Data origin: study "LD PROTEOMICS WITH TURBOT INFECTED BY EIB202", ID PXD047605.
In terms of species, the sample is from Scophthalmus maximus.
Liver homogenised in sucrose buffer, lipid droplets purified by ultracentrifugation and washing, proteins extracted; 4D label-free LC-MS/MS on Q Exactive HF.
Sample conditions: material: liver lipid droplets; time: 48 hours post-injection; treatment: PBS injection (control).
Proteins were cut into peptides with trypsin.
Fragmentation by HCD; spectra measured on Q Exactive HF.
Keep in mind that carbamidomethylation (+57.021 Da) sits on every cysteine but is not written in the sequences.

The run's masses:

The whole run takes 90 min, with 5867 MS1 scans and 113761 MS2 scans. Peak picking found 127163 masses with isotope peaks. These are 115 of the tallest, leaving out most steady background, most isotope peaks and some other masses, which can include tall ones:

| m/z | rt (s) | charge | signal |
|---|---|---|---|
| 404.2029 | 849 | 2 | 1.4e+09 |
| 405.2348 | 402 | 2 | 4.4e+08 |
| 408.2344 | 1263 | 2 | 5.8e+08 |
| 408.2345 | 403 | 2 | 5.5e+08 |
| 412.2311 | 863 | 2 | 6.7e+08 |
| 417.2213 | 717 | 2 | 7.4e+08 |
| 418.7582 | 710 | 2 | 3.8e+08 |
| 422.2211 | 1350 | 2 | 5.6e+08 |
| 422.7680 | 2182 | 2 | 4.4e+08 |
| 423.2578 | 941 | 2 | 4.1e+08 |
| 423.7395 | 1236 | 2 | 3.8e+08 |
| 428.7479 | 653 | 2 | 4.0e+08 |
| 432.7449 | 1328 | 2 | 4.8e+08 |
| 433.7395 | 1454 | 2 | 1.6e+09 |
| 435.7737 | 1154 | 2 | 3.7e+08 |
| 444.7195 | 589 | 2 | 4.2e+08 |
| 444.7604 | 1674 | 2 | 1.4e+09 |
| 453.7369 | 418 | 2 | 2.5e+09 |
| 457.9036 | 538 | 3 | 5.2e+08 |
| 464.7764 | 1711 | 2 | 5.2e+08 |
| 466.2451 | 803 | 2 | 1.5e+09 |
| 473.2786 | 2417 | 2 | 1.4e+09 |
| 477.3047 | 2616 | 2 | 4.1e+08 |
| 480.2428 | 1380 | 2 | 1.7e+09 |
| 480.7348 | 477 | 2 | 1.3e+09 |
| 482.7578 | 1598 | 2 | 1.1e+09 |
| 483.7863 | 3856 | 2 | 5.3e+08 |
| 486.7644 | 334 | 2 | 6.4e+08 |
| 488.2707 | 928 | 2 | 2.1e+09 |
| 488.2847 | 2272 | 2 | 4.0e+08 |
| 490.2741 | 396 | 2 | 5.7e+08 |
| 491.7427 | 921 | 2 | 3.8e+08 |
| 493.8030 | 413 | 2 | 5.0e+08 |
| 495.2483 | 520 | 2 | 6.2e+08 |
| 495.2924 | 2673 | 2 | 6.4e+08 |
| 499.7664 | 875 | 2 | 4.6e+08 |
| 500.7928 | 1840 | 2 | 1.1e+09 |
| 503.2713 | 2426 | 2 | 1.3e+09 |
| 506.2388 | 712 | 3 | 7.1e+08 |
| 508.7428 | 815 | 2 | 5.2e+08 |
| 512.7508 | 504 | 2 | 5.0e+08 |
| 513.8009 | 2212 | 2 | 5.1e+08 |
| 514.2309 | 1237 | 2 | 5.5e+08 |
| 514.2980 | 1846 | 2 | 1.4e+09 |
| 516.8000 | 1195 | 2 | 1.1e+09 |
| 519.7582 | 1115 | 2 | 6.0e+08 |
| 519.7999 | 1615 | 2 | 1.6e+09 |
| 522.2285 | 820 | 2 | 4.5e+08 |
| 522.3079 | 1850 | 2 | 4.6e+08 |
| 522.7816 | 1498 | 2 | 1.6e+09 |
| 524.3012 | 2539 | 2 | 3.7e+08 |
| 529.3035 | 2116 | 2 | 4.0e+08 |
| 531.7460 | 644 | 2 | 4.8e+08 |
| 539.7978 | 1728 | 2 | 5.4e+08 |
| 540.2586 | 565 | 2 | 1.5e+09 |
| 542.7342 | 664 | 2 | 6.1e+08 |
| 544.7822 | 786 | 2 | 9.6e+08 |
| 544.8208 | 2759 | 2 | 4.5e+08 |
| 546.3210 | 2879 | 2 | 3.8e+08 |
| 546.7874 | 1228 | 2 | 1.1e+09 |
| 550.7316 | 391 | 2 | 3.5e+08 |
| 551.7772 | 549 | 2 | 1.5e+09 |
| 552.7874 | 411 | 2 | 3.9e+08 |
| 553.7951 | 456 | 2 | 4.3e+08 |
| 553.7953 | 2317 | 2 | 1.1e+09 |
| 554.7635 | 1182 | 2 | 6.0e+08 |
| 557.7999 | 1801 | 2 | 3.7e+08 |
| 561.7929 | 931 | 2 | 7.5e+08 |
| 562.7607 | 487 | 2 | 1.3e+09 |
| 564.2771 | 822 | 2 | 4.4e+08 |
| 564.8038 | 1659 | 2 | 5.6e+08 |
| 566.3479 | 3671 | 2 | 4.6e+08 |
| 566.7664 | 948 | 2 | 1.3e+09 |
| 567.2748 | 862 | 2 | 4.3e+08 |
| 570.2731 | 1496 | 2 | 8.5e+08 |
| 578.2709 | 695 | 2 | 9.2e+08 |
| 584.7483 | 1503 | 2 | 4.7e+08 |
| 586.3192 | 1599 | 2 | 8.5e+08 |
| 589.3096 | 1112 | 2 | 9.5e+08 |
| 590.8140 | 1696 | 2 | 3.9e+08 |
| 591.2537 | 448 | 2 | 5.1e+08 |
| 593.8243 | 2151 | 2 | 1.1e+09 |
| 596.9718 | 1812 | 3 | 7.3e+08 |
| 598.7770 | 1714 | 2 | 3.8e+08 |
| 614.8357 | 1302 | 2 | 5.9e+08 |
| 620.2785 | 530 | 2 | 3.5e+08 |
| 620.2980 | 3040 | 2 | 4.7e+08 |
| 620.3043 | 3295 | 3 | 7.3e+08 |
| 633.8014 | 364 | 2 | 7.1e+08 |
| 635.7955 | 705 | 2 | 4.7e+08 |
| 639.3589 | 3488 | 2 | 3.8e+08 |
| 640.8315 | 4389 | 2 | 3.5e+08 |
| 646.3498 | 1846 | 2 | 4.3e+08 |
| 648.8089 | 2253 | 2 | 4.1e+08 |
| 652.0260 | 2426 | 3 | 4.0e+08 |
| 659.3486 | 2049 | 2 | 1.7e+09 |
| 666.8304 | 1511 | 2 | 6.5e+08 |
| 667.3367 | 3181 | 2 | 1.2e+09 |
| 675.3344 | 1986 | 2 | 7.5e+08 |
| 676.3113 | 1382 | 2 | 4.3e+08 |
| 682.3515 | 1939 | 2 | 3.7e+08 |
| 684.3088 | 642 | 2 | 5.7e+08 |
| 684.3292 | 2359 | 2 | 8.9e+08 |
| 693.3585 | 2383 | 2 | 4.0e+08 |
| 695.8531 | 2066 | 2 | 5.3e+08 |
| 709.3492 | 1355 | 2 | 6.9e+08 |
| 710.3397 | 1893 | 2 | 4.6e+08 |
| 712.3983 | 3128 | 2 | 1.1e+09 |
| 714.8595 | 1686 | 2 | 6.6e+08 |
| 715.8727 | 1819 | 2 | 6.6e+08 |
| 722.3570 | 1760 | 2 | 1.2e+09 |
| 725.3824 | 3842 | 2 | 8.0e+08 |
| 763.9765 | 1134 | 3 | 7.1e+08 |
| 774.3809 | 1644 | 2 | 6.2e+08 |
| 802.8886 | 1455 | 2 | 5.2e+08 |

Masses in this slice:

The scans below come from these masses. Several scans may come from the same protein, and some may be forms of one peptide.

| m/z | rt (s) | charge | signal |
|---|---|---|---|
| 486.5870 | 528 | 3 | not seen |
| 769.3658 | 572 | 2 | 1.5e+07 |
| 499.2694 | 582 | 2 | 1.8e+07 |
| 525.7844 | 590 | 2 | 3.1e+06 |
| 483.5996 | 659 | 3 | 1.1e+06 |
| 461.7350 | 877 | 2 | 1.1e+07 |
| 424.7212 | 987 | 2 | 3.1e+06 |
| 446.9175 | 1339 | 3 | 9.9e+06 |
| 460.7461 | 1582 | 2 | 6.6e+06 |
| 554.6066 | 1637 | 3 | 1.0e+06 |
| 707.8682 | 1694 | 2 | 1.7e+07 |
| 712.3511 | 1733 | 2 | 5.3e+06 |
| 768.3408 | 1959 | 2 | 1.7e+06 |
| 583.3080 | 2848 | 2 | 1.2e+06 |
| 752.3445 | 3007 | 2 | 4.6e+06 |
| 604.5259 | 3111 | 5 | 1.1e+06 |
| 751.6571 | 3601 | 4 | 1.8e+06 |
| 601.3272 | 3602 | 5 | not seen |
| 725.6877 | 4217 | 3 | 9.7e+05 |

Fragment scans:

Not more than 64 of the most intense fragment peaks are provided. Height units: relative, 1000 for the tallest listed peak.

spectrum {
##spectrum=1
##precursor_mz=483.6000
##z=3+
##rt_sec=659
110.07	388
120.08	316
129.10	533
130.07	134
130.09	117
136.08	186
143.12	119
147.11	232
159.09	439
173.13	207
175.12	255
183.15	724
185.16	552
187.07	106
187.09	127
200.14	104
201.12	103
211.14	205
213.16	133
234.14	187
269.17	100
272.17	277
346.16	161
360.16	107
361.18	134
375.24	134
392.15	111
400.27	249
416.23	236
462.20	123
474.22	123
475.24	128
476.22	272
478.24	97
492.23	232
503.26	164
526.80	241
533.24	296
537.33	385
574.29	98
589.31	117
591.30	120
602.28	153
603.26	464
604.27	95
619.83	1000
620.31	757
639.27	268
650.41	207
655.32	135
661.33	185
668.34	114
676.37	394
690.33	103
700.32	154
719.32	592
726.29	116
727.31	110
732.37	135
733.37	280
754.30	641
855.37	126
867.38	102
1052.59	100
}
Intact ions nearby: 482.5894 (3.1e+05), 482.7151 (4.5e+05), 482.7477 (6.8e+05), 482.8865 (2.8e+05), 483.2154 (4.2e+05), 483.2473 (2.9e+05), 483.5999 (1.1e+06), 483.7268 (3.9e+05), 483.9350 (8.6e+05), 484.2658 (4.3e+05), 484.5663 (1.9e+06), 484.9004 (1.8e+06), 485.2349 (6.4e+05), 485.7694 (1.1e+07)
Fragment matches: 175.12 [y1] | 272.17 [y2] | 400.27 [y3] | 537.33 [y4] | 269.17 [y4++] | 650.41 [y5] | 375.24 [y6++] | 1052.59 [y9] | 526.80 [y9++] | 619.83 [y11++] | 676.37 [y12++] | 211.14 [b2] | 700.32 [b7] | 183.15 [a2] | 110.07 [H immonium]
Proposed sequence: PLGESTDVLHKPR
Estimated confidence: high, 99%
From: non-specific serine/threonine protein kinase (F2P81_012647, A0A6A4SQ80)

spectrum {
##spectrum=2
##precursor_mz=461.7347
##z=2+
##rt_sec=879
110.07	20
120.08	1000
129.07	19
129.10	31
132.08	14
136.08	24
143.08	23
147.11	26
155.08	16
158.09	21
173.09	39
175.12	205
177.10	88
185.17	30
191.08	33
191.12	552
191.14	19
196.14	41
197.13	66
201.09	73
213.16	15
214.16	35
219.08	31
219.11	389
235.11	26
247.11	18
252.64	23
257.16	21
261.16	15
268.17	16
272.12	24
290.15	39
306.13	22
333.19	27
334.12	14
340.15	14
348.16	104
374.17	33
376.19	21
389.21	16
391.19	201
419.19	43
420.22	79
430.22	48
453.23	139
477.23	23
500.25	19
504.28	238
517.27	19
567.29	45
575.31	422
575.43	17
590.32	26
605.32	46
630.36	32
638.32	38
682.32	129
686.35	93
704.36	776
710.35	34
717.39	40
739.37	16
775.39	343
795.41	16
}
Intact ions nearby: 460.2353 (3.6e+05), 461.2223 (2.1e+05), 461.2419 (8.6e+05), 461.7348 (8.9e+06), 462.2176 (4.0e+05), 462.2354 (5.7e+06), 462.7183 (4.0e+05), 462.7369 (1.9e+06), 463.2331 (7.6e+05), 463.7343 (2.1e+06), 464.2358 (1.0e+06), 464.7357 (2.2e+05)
Fragment matches: 175.12 [y1] | 290.15 [y2] | 391.19 [y3] | 504.28 [y4] | 252.64 [y4++] | 575.31 [y5] | 704.36 [y6] | 775.39 [y7] | 219.11 [b2] | 348.16 [b3] | 419.19 [b4] | 158.09 [y1-NH3] | 374.17 [y3-NH3] | 686.35 [y6-H2O] | 191.12 [a2] | 173.09 [int AE-CO] | 201.09 [int AE] | 272.12 [int AEA] | 120.08 [F immonium]
Proposed sequence: FAEAITDR
Estimated confidence: high, 99%
From: non-specific serine/threonine protein kinase (F2P81_012647, A0A6A4SQ80)

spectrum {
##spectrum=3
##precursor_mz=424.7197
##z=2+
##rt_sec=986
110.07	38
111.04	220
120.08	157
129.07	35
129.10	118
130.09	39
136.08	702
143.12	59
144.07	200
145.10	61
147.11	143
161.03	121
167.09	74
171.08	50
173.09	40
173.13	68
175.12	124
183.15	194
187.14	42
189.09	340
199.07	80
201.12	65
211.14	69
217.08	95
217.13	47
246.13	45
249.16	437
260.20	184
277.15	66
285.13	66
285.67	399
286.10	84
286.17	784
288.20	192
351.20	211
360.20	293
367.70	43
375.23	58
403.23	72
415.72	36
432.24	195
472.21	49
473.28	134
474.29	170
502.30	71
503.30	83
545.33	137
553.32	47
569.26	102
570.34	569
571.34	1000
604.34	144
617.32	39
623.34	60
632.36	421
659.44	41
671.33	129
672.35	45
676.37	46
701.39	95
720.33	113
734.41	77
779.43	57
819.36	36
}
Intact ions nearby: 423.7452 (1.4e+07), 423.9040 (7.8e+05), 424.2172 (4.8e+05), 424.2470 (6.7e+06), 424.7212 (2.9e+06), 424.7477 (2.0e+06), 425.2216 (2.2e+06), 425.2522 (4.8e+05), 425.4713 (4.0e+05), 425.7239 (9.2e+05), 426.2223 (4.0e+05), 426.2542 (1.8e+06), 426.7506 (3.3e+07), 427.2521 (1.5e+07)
Fragment matches: 147.11 [y1] | 260.20 [y2] | 432.24 [y4] | 545.33 [y5] | 632.36 [y6] | 217.08 [b2] | 129.10 [y1-H2O] | 130.09 [y1-NH3] | 199.07 [b2-H2O] | 286.10 [b3-H2O] | 189.09 [a2] | 415.72 [parent-H2O++]
Proposed sequence: DTSLGDLK
Estimated confidence: high, 99%
From: non-specific serine/threonine protein kinase (F2P81_012647, A0A6A4SQ80)

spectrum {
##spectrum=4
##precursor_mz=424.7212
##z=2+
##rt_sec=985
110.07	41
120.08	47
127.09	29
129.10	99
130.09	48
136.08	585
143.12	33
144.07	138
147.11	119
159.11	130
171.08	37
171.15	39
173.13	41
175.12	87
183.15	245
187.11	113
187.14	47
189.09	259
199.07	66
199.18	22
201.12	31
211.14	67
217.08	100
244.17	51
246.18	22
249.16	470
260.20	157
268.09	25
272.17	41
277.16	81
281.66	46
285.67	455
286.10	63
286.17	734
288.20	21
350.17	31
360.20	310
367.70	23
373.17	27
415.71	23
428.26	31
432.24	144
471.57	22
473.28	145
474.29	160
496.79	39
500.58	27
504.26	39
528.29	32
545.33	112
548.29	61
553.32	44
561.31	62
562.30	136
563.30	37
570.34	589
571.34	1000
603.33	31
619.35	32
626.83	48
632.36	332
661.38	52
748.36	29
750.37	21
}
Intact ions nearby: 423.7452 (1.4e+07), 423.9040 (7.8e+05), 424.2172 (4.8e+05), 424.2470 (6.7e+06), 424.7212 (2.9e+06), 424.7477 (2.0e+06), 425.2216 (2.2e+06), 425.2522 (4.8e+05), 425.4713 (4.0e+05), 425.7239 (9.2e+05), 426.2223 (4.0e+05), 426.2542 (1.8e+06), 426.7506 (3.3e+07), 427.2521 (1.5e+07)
Same precursor as scan 3 and at about the same time. Recurring here: that scan's b2, y1, y2, y4, y5 and y6.
Fragment matches: 147.11 [y1] | 260.20 [y2] | 432.24 [y4] | 545.33 [y5] | 632.36 [y6] | 217.08 [b2] | 129.10 [y1-H2O] | 130.09 [y1-NH3] | 199.07 [b2-H2O] | 286.10 [b3-H2O] | 189.09 [a2] | 415.71 [parent-H2O++]
Proposed sequence: DTSLGDLK
Estimated confidence: high, 99%
From: non-specific serine/threonine protein kinase (F2P81_012647, A0A6A4SQ80)

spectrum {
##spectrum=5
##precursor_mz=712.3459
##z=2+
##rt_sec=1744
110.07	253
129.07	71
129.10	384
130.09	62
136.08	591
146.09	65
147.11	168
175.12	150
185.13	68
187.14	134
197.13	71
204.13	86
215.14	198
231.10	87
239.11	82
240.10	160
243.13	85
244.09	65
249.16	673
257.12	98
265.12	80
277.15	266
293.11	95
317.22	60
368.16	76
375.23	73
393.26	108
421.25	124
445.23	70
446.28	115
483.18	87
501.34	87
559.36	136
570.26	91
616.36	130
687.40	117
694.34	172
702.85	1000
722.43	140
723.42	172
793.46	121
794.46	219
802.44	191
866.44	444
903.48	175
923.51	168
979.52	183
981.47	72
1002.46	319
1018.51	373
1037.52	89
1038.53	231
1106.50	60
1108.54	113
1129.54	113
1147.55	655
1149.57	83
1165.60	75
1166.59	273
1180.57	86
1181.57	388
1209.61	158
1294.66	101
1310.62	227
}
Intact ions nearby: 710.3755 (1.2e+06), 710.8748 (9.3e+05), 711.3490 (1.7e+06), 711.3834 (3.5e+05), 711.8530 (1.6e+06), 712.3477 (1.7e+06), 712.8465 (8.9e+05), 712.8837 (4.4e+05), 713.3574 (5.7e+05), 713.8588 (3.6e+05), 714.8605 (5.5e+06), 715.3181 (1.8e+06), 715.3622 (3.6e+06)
Fragment matches: 147.11 [y1] | 501.34 [y4] | 687.40 [y6] | 802.44 [y7] | 903.48 [y8] | 1018.51 [y9] | 1147.55 [y10] | 1310.62 [y11] | 277.15 [b2] | 129.10 [y1-H2O] | 130.09 [y1-NH3] | 1129.54 [y10-H2O] | 249.16 [a2] | 136.08 [Y immonium]
Proposed sequence: IYEDTDADLQLK
Estimated confidence: fairly high, 90%
From: non-specific serine/threonine protein kinase (F2P81_012647, A0A6A4SQ80)

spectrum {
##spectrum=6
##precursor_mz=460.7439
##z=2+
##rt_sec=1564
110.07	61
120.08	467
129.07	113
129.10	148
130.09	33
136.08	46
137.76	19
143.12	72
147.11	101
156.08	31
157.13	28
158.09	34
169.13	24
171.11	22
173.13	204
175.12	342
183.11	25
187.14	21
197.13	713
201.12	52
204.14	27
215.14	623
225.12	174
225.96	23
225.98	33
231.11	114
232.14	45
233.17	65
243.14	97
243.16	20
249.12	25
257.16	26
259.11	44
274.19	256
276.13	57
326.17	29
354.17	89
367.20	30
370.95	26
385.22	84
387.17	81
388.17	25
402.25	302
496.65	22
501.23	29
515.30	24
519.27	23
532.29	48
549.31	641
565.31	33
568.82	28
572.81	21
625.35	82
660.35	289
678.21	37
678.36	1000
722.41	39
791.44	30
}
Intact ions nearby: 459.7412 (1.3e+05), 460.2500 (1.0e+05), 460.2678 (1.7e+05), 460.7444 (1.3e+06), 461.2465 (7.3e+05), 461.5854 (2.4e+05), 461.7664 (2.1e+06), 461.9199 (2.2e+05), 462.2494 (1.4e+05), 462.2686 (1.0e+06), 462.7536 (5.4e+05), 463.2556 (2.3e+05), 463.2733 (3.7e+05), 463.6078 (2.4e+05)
Fragment matches: 175.12 [y1] | 274.19 [y2] | 402.25 [y3] | 549.31 [y4] | 678.36 [y5] | 791.44 [y6] | 243.14 [b2] | 158.09 [y1-NH3] | 257.16 [y2-NH3] | 385.22 [y3-NH3] | 532.29 [y4-NH3] | 660.35 [y5-H2O] | 225.12 [b2-H2O] | 354.17 [b3-H2O] | 501.23 [b4-H2O] | 215.14 [a2] | 276.13 [int FQ] | 120.08 [F immonium]
Proposed sequence: EIEFQVR
Estimated confidence: high, 99%
From: non-specific serine/threonine protein kinase (F2P81_012647, A0A6A4SQ80)

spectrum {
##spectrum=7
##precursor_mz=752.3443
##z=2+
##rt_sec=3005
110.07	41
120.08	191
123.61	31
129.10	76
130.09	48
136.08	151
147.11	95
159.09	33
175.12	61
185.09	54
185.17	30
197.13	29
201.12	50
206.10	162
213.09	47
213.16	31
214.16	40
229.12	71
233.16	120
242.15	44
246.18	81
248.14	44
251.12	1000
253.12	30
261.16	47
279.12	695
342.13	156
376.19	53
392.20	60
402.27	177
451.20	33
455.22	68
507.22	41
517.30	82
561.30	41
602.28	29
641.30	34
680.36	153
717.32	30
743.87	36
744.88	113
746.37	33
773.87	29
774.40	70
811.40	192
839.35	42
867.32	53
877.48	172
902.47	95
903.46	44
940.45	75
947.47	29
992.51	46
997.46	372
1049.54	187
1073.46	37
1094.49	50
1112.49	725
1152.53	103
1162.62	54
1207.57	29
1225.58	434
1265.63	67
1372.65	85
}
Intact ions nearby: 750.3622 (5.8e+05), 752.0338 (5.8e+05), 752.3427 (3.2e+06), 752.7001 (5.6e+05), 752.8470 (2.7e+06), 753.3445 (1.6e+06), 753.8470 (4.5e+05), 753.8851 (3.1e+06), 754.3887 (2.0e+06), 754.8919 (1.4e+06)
Fragment matches: 147.11 [y1] | 246.18 [y2] | 402.27 [y4] | 517.30 [y5] | 680.36 [y6] | 811.40 [y7] | 940.45 [y8] | 997.46 [y9] | 1112.49 [y10] | 1225.58 [y11] | 1372.65 [y12] | 279.12 [b2] | 392.20 [b3] | 507.22 [b4] | 129.10 [y1-H2O] | 130.09 [y1-NH3] | 1094.49 [y10-H2O] | 1207.57 [y11-H2O] | 251.12 [a2] | 201.12 [int ID-CO] | 229.12 [int ID] | 233.16 [int FI-CO] | 261.16 [int FI] | 376.19 [int FID] | 120.08 [F immonium] | 136.08 [Y immonium]
Proposed sequence: MFIDGEMYDGVVK
Estimated confidence: high, 99%
From: non-specific serine/threonine protein kinase (F2P81_012647, A0A6A4SQ80)
Likely co-fragmented peptide: DPELFQNVSEGLR [z=2] - 175.12 [y1] | 213.09 [b2] | 342.13 [b3] | 455.22 [b4] | 561.30 [y5] | 602.28 [b5] | 902.47 [y8] | 1049.54 [y9] | 1162.62 [y10]

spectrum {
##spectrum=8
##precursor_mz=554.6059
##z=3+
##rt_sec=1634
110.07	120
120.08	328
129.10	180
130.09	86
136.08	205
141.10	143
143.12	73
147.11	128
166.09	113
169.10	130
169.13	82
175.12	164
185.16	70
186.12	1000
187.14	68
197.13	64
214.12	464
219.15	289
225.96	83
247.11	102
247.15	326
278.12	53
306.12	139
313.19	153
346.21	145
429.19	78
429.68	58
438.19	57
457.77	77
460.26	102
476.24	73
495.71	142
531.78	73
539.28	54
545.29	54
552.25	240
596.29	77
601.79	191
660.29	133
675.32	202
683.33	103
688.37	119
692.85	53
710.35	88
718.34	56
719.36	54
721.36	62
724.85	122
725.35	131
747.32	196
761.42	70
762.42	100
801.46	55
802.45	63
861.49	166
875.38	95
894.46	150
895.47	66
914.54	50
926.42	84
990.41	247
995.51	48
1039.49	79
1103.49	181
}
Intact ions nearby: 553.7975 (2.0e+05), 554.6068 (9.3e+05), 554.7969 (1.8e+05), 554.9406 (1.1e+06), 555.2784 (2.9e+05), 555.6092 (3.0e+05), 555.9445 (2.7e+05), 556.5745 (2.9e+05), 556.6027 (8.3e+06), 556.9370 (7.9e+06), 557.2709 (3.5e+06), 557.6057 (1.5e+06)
Fragment matches: 175.12 [y1] | 660.29 [y6] | 747.32 [y7] | 875.38 [y8] | 438.19 [y8++] | 990.41 [y9] | 495.71 [y9++] | 1103.49 [y10] | 552.25 [y10++] | 601.79 [y11++] | 675.32 [y12++] | 724.85 [y13++] | 214.12 [b2] | 313.19 [b3] | 460.26 [b4] | 596.29 [y6-CH4SO] | 429.19 [y8-H2O++] | 429.68 [y8-NH3++] | 1039.49 [y10-CH4SO] | 692.85 [y13-CH4SO++] | 186.12 [a2] | 219.15 [int VF-CO] | 247.15 [int VF] | 346.21 [int VVF] | 110.07 [H immonium] | 120.08 [F immonium] | 725.35 [y13++ M+1]
Proposed sequence: NVVFVIDQSGSM(+15.99)HGR
Estimated confidence: high, 99%
From: non-specific serine/threonine protein kinase (F2P81_012647, A0A6A4SQ80)

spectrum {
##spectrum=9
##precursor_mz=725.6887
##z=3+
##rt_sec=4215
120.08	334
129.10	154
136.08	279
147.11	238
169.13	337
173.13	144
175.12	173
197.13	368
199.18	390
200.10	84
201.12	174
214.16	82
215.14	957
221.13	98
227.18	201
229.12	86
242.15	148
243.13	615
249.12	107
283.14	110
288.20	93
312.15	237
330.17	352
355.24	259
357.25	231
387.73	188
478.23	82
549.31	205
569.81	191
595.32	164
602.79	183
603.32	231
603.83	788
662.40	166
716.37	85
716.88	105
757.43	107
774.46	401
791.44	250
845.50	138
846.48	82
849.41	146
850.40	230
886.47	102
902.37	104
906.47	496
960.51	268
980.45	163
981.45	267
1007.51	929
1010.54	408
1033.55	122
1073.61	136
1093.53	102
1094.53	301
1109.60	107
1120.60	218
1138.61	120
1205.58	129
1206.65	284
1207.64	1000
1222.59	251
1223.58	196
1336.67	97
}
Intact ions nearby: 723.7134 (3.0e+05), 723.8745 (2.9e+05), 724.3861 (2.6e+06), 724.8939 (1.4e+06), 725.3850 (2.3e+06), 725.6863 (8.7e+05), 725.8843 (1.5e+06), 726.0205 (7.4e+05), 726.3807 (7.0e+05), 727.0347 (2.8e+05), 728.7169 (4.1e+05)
Fragment matches: no assignments
Proposed sequence: no reliable match
Seems to contain ions of: LESLTDEINFLR [z=2] - 175.12 [y1] | 243.13 [b2] | 288.20 [y2] | 330.17 [b3] | 549.31 [y4] | 662.40 [y5] | 791.44 [y6] | 906.47 [y7] | 1007.51 [y8] | 1120.60 [y9] | 1207.64 [y10] | 1336.67 [y11]

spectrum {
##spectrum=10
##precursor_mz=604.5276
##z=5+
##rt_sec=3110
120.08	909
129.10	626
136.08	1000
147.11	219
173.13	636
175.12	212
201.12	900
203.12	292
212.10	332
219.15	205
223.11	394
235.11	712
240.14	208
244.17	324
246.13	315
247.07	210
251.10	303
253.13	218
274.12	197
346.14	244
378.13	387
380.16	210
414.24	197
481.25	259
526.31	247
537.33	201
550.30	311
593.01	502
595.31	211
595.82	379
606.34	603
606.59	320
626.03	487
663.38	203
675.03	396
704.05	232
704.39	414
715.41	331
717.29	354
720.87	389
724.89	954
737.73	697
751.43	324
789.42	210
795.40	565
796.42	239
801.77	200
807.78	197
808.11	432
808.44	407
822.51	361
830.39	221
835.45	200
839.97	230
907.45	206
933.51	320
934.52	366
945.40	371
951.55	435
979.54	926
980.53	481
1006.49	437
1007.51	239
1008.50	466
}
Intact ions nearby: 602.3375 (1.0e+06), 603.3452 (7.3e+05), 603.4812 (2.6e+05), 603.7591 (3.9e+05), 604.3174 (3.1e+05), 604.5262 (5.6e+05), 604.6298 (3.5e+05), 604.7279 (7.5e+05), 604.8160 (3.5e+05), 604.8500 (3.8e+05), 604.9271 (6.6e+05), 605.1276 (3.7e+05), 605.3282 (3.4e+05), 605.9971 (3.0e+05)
Fragment matches: 175.12 [y1] | 537.33 [y4] | 724.89 [y13++] | 526.31 [y14+++] | 593.01 [y16+++] | 626.03 [y17+++] | 675.03 [y18+++] | 704.05 [y19+++] | 737.73 [y20+++] | 807.78 [y22+++] | 251.10 [b2] | 380.16 [b3-H2O] | 223.11 [a2] | 120.08 [F immonium] | 136.08 [Y immonium] | 704.39 [y19+++ M+1] | 808.11 [y22+++ M+1]
Proposed sequence: YSFVTPLTSM(+15.99)VVTKPLGESTDVLHKPR
Estimated confidence: fairly high, 90%
From: non-specific serine/threonine protein kinase (F2P81_012647, A0A6A4SQ80)

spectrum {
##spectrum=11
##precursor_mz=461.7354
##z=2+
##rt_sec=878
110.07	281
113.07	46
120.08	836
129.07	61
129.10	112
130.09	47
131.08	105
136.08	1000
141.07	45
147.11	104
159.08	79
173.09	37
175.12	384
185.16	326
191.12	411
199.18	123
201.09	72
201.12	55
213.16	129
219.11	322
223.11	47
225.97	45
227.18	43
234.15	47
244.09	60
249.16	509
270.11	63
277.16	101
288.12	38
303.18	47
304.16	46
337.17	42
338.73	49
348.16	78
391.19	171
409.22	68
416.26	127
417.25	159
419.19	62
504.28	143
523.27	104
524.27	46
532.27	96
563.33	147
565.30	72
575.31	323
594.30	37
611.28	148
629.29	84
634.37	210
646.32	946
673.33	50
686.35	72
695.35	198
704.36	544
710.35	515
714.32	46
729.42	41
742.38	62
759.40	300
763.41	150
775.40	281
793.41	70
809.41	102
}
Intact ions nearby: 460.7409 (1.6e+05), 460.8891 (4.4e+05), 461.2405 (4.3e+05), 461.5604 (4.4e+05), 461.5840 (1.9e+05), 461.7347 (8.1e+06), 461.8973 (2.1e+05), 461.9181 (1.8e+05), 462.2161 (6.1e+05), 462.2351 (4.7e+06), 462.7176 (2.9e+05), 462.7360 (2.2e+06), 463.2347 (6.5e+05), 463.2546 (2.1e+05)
Same precursor as scan 2 and at about the same time. The peaks in common include that scan's b3, b4, y1, y3, y4, y5, y6 and y7.
Fragment matches: 175.12 [y1] | 391.19 [y3] | 504.28 [y4] | 575.31 [y5] | 704.36 [y6] | 775.40 [y7] | 219.11 [b2] | 348.16 [b3] | 419.19 [b4] | 532.27 [b5] | 686.35 [y6-H2O] | 191.12 [a2] | 120.08 [F immonium]
Proposed sequence: FAEAITDR
Estimated confidence: high, 99%
From: non-specific serine/threonine protein kinase (F2P81_012647, A0A6A4SQ80)

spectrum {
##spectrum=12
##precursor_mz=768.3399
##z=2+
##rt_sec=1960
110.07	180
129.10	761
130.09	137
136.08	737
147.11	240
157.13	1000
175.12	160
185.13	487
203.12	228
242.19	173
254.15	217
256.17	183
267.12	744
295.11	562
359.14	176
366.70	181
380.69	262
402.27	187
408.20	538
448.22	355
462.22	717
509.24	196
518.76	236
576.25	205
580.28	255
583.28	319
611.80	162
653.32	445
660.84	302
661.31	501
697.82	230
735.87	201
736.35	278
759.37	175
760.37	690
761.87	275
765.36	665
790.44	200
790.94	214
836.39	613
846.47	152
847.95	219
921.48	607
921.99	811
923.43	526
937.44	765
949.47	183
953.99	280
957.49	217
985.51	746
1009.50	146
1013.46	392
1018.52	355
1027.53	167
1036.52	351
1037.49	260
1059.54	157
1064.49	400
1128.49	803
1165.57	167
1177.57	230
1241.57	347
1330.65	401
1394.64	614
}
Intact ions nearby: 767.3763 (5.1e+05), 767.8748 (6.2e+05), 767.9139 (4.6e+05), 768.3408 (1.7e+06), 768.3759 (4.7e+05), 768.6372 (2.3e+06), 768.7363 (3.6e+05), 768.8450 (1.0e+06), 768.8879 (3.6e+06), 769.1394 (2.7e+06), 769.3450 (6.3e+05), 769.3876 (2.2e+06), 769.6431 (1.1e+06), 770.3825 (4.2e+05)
Fragment matches: 147.11 [y1] | 402.27 [y4] | 1013.46 [y9] | 1128.49 [y10] | 1241.57 [y11] | 295.11 [b2] | 408.20 [b3] | 129.10 [y1-H2O] | 130.09 [y1-NH3] | 949.47 [y9-CH4SO] | 1064.49 [y10-CH4SO] | 267.12 [a2] | 136.08 [Y immonium]
Proposed sequence: M(+15.99)FIDGEM(+15.99)YDGVVK
Estimated confidence: fairly high, 90%
From: non-specific serine/threonine protein kinase (F2P81_012647, A0A6A4SQ80)
Likely co-fragmented peptide: ALSDHHVYLEGTLLKPNM(+15.99)VTAGQACTTK [z=4] - 185.13 [b2] | 580.28 [y5] | 661.31 [b6] | 760.37 [b7] | 765.36 [y7] | 836.39 [y8] | 923.43 [b8] | 937.44 [y9] | 1036.52 [b9] | 1165.57 [b10] | 1394.64 [y13]

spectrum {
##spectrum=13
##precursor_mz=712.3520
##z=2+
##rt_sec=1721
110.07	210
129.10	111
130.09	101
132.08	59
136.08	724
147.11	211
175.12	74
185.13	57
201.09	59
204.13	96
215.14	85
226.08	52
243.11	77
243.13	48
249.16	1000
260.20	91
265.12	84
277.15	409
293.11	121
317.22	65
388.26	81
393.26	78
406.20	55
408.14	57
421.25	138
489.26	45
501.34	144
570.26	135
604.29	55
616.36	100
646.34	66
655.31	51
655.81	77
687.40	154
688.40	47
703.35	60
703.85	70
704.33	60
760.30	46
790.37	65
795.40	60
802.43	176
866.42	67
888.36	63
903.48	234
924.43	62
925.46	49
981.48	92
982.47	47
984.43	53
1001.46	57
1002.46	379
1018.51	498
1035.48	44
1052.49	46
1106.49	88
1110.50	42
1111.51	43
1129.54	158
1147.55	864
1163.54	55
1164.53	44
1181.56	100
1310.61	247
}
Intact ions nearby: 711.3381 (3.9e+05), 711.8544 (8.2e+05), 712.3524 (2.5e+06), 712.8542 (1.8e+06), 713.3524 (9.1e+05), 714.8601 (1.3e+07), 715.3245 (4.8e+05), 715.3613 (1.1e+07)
The same precursor as scan 5 and at about the same time. Shared peaks include that scan's y1, y4, y6, y7, y8, y9, y10 and y11.
Fragment matches: 147.11 [y1] | 260.20 [y2] | 388.26 [y3] | 501.34 [y4] | 616.36 [y5] | 687.40 [y6] | 802.43 [y7] | 903.48 [y8] | 1018.51 [y9] | 1147.55 [y10] | 1310.61 [y11] | 655.81 [y11++] | 277.15 [b2] | 406.20 [b3] | 129.10 [y1-H2O] | 130.09 [y1-NH3] | 1129.54 [y10-H2O] | 249.16 [a2] | 703.35 [parent-H2O++] | 703.85 [parent-NH3++] | 265.12 [int YE-CO] | 293.11 [int YE] | 408.14 [int YED] | 136.08 [Y immonium]
Proposed sequence: IYEDTDADLQLK
Estimated confidence: high, 99%
From: non-specific serine/threonine protein kinase (F2P81_012647, A0A6A4SQ80)

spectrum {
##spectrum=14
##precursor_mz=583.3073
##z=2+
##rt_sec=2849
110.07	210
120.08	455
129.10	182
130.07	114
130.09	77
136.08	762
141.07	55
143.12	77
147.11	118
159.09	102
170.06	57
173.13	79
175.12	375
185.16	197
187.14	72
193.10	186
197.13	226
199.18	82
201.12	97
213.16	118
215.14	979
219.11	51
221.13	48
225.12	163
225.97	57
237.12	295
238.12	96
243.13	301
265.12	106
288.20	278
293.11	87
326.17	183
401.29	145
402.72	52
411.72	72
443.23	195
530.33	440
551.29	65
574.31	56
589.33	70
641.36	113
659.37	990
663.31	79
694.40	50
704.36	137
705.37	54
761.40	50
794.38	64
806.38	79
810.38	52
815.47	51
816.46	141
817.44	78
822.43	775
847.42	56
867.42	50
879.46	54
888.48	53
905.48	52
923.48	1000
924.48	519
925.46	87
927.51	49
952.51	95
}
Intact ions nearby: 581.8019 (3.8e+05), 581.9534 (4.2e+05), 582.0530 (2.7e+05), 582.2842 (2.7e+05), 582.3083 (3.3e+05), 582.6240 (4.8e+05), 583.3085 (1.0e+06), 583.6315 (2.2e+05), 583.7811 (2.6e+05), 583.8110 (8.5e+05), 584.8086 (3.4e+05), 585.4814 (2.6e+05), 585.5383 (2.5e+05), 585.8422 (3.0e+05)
Fragment matches: 175.12 [y1] | 288.20 [y2] | 401.29 [y3] | 530.33 [y4] | 659.37 [y5] | 822.43 [y6] | 411.72 [y6++] | 923.48 [y7] | 243.13 [b2] | 641.36 [y5-H2O] | 905.48 [y7-H2O] | 225.12 [b2-H2O] | 326.17 [b3-H2O] | 215.14 [a2] | 574.31 [parent-H2O++] | 237.12 [int TY-CO] | 265.12 [int TY] | 293.11 [int YE] | 136.08 [Y immonium]
Proposed sequence: ELTYEELLR
Estimated confidence: high, 99%
From: non-specific serine/threonine protein kinase (F2P81_012647, A0A6A4SQ80)

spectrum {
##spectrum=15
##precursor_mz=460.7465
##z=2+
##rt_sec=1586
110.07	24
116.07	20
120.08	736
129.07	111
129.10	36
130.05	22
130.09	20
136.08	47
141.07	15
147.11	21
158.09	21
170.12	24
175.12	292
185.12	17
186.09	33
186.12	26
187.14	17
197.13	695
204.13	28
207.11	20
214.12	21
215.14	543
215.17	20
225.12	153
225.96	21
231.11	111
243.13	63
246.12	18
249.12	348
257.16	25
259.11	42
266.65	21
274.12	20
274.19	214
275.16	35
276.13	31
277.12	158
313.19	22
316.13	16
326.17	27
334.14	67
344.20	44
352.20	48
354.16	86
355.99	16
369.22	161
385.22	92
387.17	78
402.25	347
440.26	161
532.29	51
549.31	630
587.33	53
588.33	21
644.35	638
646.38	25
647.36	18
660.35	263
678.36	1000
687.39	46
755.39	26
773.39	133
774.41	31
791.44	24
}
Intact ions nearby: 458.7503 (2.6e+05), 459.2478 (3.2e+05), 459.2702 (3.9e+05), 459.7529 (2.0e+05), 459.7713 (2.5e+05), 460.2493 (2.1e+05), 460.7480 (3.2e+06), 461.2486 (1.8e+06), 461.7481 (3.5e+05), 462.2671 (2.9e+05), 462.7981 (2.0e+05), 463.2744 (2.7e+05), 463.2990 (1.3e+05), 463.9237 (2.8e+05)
Same precursor as scan 6 and at about the same time. Shared peaks include that scan's b2, y1, y2, y3, y4, y5 and y6.
Fragment matches: 175.12 [y1] | 274.19 [y2] | 402.25 [y3] | 549.31 [y4] | 275.16 [y4++] | 678.36 [y5] | 791.44 [y6] | 243.13 [b2] | 158.09 [y1-NH3] | 257.16 [y2-NH3] | 385.22 [y3-NH3] | 532.29 [y4-NH3] | 266.65 [y4-NH3++] | 660.35 [y5-H2O] | 774.41 [y6-NH3] | 225.12 [b2-H2O] | 354.16 [b3-H2O] | 215.14 [a2] | 249.12 [int EF-CO] | 259.11 [int EF-H2O] | 276.13 [int FQ] | 277.12 [int EF] | 120.08 [F immonium]
Proposed sequence: EIEFQVR
Estimated confidence: high, 99%
From: non-specific serine/threonine protein kinase (F2P81_012647, A0A6A4SQ80)

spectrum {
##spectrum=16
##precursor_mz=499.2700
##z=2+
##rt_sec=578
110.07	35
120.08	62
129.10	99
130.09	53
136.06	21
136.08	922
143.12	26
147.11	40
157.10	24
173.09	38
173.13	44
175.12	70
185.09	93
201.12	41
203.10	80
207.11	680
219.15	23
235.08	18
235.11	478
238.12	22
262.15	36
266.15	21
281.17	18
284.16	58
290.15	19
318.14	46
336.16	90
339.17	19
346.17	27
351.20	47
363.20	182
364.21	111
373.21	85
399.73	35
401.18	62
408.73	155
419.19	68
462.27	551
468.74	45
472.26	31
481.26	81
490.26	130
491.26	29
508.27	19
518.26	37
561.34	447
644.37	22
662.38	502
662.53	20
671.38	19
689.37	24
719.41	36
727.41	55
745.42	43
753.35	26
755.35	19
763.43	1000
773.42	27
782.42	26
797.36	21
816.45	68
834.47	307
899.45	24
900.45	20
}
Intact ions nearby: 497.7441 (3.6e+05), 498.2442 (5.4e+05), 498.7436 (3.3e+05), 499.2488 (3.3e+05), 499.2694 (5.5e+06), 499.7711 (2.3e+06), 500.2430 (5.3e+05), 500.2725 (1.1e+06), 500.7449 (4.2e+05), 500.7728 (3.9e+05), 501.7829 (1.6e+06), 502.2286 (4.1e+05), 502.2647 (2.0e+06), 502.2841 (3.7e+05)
Fragment matches: 175.12 [y1] | 262.15 [y2] | 363.20 [y3] | 462.27 [y4] | 561.34 [y5] | 281.17 [y5++] | 662.38 [y6] | 763.43 [y7] | 834.47 [y8] | 235.11 [b2] | 336.16 [b3] | 346.17 [y3-NH3] | 644.37 [y6-H2O] | 745.42 [y7-H2O] | 373.21 [y7-H2O++] | 816.45 [y8-H2O] | 408.73 [y8-H2O++] | 318.14 [b3-H2O] | 419.19 [b4-H2O] | 518.26 [b5-H2O] | 207.11 [a2] | 490.26 [parent-H2O++] | 173.09 [int AT] | 173.13 [int TV-CO] | 185.09 [int TT-H2O] | 201.12 [int TV] | 203.10 [int TT] | 136.08 [Y immonium]
Proposed sequence: YATTVVTSR
Estimated confidence: high, 99%
From: non-specific serine/threonine protein kinase (F2P81_012647, A0A6A4SQ80)

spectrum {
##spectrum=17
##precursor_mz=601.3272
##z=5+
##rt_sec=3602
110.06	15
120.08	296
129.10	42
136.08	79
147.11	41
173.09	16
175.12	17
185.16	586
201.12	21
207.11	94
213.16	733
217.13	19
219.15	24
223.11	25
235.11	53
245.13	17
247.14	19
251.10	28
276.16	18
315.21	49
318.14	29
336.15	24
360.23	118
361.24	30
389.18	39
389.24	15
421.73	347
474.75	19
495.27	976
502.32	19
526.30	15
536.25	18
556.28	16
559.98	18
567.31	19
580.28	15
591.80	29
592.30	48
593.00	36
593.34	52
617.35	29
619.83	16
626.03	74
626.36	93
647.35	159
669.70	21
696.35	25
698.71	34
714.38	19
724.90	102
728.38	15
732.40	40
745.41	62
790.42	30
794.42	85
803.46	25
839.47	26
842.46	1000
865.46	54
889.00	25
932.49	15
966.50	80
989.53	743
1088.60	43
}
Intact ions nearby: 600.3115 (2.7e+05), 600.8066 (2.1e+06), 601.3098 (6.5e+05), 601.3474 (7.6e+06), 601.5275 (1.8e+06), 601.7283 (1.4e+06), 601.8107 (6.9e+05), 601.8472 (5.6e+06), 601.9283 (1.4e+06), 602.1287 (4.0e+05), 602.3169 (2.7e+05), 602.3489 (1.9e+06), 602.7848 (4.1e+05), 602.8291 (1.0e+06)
Compared with scan 10, the neutral mass is about 16.00 Da lighter. Recurring here: scan 10's b2, y1, y13++, y14+++, y16+++ and y17+++. Moved by the same mass, divided by the ion's charge: scan 10's y18+++ to 669.70, y19+++ to 698.71, y20+++ to 732.40.
Fragment matches: 175.12 [y1] | 619.83 [y11++] | 724.90 [y13++] | 526.30 [y14+++] | 839.47 [y15++] | 559.98 [y15+++] | 889.00 [y16++] | 593.00 [y16+++] | 626.03 [y17+++] | 669.70 [y18+++] | 698.71 [y19+++] | 732.40 [y20+++] | 251.10 [b2] | 580.28 [b5-H2O] | 790.42 [b7-H2O] | 223.11 [a2] | 120.08 [F immonium] | 136.08 [Y immonium] | 626.36 [y17+++ M+1]
Proposed sequence: YSFVTPLTSMVVTKPLGESTDVLHKPR
Estimated confidence: fairly high, 90%
From: non-specific serine/threonine protein kinase (F2P81_012647, A0A6A4SQ80)
Likely co-fragmented peptide: AYTAFPDFLR [z=2] - 235.11 [b2] | 336.15 [b3] | 647.35 [y5] | 794.42 [y6] | 865.46 [y7] | 966.50 [y8]

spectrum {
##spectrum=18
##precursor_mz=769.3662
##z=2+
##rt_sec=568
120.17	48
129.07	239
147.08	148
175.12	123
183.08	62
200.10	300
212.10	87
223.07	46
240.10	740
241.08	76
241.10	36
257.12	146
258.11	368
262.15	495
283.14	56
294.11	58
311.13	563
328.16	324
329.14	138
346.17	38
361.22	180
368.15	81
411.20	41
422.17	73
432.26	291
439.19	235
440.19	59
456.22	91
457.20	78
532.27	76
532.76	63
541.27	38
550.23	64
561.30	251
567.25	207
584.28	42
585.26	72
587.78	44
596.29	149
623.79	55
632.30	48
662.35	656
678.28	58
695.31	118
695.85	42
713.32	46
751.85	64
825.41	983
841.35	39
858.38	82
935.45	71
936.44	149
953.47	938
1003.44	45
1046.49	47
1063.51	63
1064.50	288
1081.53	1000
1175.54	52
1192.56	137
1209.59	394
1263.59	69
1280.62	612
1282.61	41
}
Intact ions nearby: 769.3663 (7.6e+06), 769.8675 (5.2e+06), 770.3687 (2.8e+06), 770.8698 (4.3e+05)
Fragment matches: 175.12 [y1] | 262.15 [y2] | 361.22 [y3] | 432.26 [y4] | 561.30 [y5] | 662.35 [y6] | 825.41 [y7] | 953.47 [y8] | 1081.53 [y9] | 541.27 [y9++] | 1209.59 [y10] | 1280.62 [y11] | 258.11 [b2] | 329.14 [b3] | 457.20 [b4] | 585.26 [b5] | 713.32 [b6] | 935.45 [y8-H2O] | 936.44 [y8-NH3] | 1063.51 [y9-H2O] | 1064.50 [y9-NH3] | 1192.56 [y10-NH3] | 596.29 [y10-H2O++] | 1263.59 [y11-NH3] | 632.30 [y11-NH3++] | 695.85 [y12-H2O++] | 240.10 [b2-H2O] | 311.13 [b3-H2O] | 439.19 [b4-H2O] | 567.25 [b5-H2O] | 695.31 [b6-H2O] | 858.38 [b7-H2O] | 200.10 [int QA] | 257.12 [int QQ] | 328.16 [int QAQ] | 456.22 [int QAQQ]
Proposed sequence: EQAQQQYTEAVSR
Estimated confidence: high, 99%
From: non-specific serine/threonine protein kinase (F2P81_012647, A0A6A4SQ80)

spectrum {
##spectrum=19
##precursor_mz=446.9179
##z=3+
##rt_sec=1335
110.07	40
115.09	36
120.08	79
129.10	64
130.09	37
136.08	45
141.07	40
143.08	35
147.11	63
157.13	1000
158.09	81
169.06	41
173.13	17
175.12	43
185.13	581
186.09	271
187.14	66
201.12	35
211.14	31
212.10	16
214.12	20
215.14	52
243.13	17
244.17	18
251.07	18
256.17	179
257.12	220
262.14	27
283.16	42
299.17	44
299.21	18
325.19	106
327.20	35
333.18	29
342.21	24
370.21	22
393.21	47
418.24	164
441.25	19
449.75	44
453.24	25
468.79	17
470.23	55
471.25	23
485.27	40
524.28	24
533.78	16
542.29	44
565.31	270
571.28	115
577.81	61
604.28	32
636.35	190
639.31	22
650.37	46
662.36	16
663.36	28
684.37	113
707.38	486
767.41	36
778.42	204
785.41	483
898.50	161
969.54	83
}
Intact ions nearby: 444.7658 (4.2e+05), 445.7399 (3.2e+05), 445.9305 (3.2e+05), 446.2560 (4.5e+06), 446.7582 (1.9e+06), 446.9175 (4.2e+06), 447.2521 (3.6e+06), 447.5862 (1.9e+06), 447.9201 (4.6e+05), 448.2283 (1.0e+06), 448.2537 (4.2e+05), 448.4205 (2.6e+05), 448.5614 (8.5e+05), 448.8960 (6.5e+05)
Fragment matches: 147.11 [y1] | 333.18 [y3] | 571.28 [y5] | 684.37 [y6] | 785.41 [y7] | 393.21 [y7++] | 898.50 [y8] | 449.75 [y8++] | 969.54 [y9] | 485.27 [y9++] | 542.29 [y10++] | 577.81 [y11++] | 185.13 [b2] | 256.17 [b3] | 370.21 [b4] | 441.25 [b5] | 129.10 [y1-H2O] | 130.09 [y1-NH3] | 767.41 [y7-H2O] | 533.78 [y10-NH3++] | 157.13 [a2] | 342.21 [a4] | 158.09 [int AN-CO] | 186.09 [int AN] | 187.14 [int IT-CO] | 215.14 [int IT] | 257.12 [int ANA] | 299.17 [int LAN] | 453.24 [int TLTH] | 110.07 [H immonium]
Proposed sequence: ALANAITLTHADK
Estimated confidence: high, 99%
From: non-specific serine/threonine protein kinase (F2P81_012647, A0A6A4SQ80)
Likely co-fragmented peptide: LAAAFGVSR [z=2] - 175.12 [y1] | 327.20 [b4] | 418.24 [y4] | 565.31 [y5] | 636.35 [y6] | 707.38 [y7] | 778.42 [y8]

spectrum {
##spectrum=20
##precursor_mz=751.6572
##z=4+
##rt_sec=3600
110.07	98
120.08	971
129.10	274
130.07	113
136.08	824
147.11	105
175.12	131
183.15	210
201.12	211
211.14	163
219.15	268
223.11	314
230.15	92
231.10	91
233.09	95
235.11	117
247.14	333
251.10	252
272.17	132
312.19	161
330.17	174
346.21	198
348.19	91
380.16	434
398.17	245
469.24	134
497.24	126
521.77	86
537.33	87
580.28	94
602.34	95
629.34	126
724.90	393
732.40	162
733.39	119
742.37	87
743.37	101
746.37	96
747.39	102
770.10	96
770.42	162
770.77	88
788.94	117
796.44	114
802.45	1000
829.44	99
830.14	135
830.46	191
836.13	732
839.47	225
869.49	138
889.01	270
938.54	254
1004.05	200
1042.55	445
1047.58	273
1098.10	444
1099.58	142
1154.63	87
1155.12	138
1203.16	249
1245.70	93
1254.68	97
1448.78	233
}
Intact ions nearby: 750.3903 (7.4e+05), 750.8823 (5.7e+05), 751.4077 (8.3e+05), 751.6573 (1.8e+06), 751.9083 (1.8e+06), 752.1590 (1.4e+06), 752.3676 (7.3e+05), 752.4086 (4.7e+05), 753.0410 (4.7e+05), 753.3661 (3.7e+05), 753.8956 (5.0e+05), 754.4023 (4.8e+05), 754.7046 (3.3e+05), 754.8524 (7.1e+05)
Fragment matches: 175.12 [y1] | 272.17 [y2] | 537.33 [y4] | 1448.78 [y13] | 724.90 [y13++] | 788.94 [y14++] | 839.47 [y15++] | 889.01 [y16++] | 938.54 [y17++] | 1004.05 [y18++] | 1047.58 [y19++] | 1098.10 [y20++] | 732.40 [y20+++] | 1154.63 [y21++] | 770.10 [y21+++] | 1203.16 [y22++] | 802.45 [y22+++] | 836.13 [y23+++] | 251.10 [b2] | 398.17 [b3] | 497.24 [b4] | 830.46 [y15-H2O++] | 233.09 [b2-H2O] | 380.16 [b3-H2O] | 580.28 [b5-H2O] | 223.11 [a2] | 469.24 [a4] | 183.15 [int PL-CO] | 201.12 [int VT] | 211.14 [int PL] | 219.15 [int FV-CO] | 230.15 [int TK] | 235.11 [int SF] | 247.14 [int FV] | 312.19 [int TPL] | 348.19 [int FVT] | 629.34 [int PLTSMV] | 110.07 [H immonium] | 120.08 [F immonium] | 136.08 [Y immonium]
Proposed sequence: YSFVTPLTSMVVTKPLGESTDVLHKPR isolated at M+1
Estimated confidence: high, 99%
From: non-specific serine/threonine protein kinase (F2P81_012647, A0A6A4SQ80)

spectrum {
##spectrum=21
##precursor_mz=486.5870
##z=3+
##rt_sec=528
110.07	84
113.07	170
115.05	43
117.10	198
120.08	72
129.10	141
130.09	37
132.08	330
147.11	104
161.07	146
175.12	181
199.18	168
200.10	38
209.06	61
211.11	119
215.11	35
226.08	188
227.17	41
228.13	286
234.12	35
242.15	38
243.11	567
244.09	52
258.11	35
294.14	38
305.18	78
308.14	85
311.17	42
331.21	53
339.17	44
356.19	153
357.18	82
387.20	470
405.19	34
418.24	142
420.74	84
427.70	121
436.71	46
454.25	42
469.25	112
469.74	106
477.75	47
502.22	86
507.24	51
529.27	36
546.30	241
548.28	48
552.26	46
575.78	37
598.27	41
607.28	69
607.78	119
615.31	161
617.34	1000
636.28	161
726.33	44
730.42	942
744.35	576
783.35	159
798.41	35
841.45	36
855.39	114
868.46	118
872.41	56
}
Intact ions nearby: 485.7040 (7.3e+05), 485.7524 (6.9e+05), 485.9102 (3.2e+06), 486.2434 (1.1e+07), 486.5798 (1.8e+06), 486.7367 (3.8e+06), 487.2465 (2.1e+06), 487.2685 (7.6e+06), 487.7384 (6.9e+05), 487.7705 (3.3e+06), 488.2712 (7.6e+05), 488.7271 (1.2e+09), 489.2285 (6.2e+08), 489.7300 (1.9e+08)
Fragment matches: 147.11 [y1] | 305.18 [y3] | 798.41 [y7] | 552.26 [y10++] | 227.17 [b2] | 129.10 [y1-H2O] | 130.09 [y1-NH3] | 607.28 [y11-H2O++] | 607.78 [y11-NH3++] | 199.18 [a2] | 110.07 [H immonium]
Proposed sequence: LLQASM(+15.99)ENLHSAK
Estimated confidence: fairly high, 90%
From: non-specific serine/threonine protein kinase (F2P81_012647, A0A6A4SQ80)
Likely co-fragmented peptide: NQIAQSGVR [z=2] - 175.12 [y1] | 243.11 [b2] | 331.21 [y3] | 356.19 [b3] | 418.24 [y4] | 546.30 [y5] | 617.34 [y6] | 730.42 [y7]

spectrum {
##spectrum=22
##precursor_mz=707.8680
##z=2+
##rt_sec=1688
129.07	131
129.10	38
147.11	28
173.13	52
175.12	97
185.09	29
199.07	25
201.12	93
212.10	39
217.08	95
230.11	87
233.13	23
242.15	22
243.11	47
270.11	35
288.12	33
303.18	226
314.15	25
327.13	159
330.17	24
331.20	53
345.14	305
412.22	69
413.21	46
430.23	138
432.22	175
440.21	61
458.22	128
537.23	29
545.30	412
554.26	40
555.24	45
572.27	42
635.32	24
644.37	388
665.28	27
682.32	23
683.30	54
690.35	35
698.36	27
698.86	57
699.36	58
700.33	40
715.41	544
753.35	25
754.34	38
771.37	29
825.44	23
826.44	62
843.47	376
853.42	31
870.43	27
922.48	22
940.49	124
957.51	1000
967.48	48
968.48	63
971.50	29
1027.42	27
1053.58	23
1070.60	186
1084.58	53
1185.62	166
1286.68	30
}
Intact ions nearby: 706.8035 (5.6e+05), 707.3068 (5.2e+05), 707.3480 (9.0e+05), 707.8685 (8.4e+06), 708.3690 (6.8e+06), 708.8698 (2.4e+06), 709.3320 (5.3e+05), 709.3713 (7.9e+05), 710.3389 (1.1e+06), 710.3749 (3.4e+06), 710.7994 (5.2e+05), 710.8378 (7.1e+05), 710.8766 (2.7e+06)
Fragment matches: 175.12 [y1] | 303.18 [y3] | 432.22 [y4] | 545.30 [y5] | 644.37 [y6] | 715.41 [y7] | 843.47 [y8] | 957.51 [y9] | 1070.60 [y10] | 1185.62 [y11] | 1286.68 [y12] | 129.07 [b2] | 230.11 [b3] | 345.14 [b4] | 458.22 [b5] | 572.27 [b6] | 700.33 [b7] | 870.43 [b9] | 826.44 [y8-NH3] | 940.49 [y9-NH3] | 1053.58 [y10-NH3] | 635.32 [y12-NH3++] | 212.10 [b3-H2O] | 327.13 [b4-H2O] | 440.21 [b5-H2O] | 554.26 [b6-H2O] | 555.24 [b6-NH3] | 682.32 [b7-H2O] | 683.30 [b7-NH3] | 753.35 [b8-H2O] | 754.34 [b8-NH3] | 430.23 [a5] | 698.86 [parent-H2O++] | 699.36 [parent-NH3++] | 199.07 [int TD-H2O] | 217.08 [int TD] | 243.11 [int NQ] | 270.11 [int ATD-H2O] | 288.12 [int ATD] | 314.15 [int NQA] | 330.17 [int TDI]
Proposed sequence: GATDINQAVLEGAR
Estimated confidence: high, 99%
From: non-specific serine/threonine protein kinase (F2P81_012647, A0A6A4SQ80)

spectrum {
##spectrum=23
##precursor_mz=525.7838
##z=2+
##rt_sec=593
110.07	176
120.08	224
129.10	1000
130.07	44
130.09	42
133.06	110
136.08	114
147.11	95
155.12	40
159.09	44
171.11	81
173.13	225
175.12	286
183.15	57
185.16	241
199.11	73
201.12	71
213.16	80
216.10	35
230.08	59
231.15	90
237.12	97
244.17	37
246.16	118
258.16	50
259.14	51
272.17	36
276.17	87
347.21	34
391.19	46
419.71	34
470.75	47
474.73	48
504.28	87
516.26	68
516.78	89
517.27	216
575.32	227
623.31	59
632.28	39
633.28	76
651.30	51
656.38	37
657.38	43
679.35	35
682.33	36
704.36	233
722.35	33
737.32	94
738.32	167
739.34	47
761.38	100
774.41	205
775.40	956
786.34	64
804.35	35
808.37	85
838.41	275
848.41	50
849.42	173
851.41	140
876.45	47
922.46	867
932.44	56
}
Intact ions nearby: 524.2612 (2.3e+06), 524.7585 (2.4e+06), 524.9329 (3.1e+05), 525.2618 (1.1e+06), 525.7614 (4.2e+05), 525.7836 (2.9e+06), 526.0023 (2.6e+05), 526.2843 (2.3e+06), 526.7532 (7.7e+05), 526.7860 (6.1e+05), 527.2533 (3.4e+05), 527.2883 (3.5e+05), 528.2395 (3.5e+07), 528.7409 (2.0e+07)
Relative to scan 11, the neutral mass is about 128.10 Da heavier. Recurring here: that scan's y1, y3, y4, y5, y6 and y7. Shifted by that mass: that scan's b2 to 347.21 (b3 here).
Fragment matches: 175.12 [y1] | 391.19 [y3] | 504.28 [y4] | 575.32 [y5] | 704.36 [y6] | 775.40 [y7] | 922.46 [y8] | 276.17 [b2] | 347.21 [b3] | 876.45 [b8] | 258.16 [b2-H2O] | 259.14 [b2-NH3] | 516.78 [parent-H2O++] | 517.27 [parent-NH3++] | 120.08 [F immonium]
Proposed sequence: KFAEAITDR
Estimated confidence: high, 99%
From: non-specific serine/threonine protein kinase (F2P81_012647, A0A6A4SQ80)

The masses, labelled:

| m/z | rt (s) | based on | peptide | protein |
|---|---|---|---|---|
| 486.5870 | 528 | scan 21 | LLQASM(+15.99)ENLHSAK | non-specific serine/threonine protein kinase (A0A6A4SQ80) |
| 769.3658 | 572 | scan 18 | EQAQQQYTEAVSR | non-specific serine/threonine protein kinase (A0A6A4SQ80) |
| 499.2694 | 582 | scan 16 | YATTVVTSR | non-specific serine/threonine protein kinase (A0A6A4SQ80) |
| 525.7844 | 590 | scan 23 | KFAEAITDR | non-specific serine/threonine protein kinase (A0A6A4SQ80) |
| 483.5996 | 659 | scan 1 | PLGESTDVLHKPR | non-specific serine/threonine protein kinase (A0A6A4SQ80) |
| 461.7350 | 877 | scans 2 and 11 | FAEAITDR | non-specific serine/threonine protein kinase (A0A6A4SQ80) |
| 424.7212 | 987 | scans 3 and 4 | DTSLGDLK | non-specific serine/threonine protein kinase (A0A6A4SQ80) |
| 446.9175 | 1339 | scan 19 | ALANAITLTHADK | non-specific serine/threonine protein kinase (A0A6A4SQ80) |
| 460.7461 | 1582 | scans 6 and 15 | EIEFQVR | non-specific serine/threonine protein kinase (A0A6A4SQ80) |
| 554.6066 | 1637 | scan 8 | NVVFVIDQSGSM(+15.99)HGR | non-specific serine/threonine protein kinase (A0A6A4SQ80) |
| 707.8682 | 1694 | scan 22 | GATDINQAVLEGAR | non-specific serine/threonine protein kinase (A0A6A4SQ80) |
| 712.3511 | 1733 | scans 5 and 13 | IYEDTDADLQLK | non-specific serine/threonine protein kinase (A0A6A4SQ80) |
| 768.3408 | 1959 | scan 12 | M(+15.99)FIDGEM(+15.99)YDGVVK | non-specific serine/threonine protein kinase (A0A6A4SQ80) |
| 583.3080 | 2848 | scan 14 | ELTYEELLR | non-specific serine/threonine protein kinase (A0A6A4SQ80) |
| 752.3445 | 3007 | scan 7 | MFIDGEMYDGVVK | non-specific serine/threonine protein kinase (A0A6A4SQ80) |
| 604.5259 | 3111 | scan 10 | YSFVTPLTSM(+15.99)VVTKPLGESTDVLHKPR | non-specific serine/threonine protein kinase (A0A6A4SQ80) |
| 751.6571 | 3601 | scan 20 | YSFVTPLTSMVVTKPLGESTDVLHKPR isolated at M+1 | non-specific serine/threonine protein kinase (A0A6A4SQ80) |
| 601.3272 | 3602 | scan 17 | YSFVTPLTSMVVTKPLGESTDVLHKPR | non-specific serine/threonine protein kinase (A0A6A4SQ80) |
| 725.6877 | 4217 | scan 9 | unknown | - |

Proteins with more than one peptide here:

- Scans 1, 2, 3, 4, 5, 6, 7, 8, 10, 11, 12, 13, 14, 15, 16, 17, 18, 19, 20, 21, 22 and 23: 15 peptides of non-specific serine/threonine protein kinase (F2P81_012647, A0A6A4SQ80). These scans cover residues 1362-1370, 1380-1386, 1398-1410, 1413-1425, 1457-1465, 1511-1523, 1560-1567, 1588-1602, 1640-1675, 1749-1760 and 1879-1905 of its 2158 residues.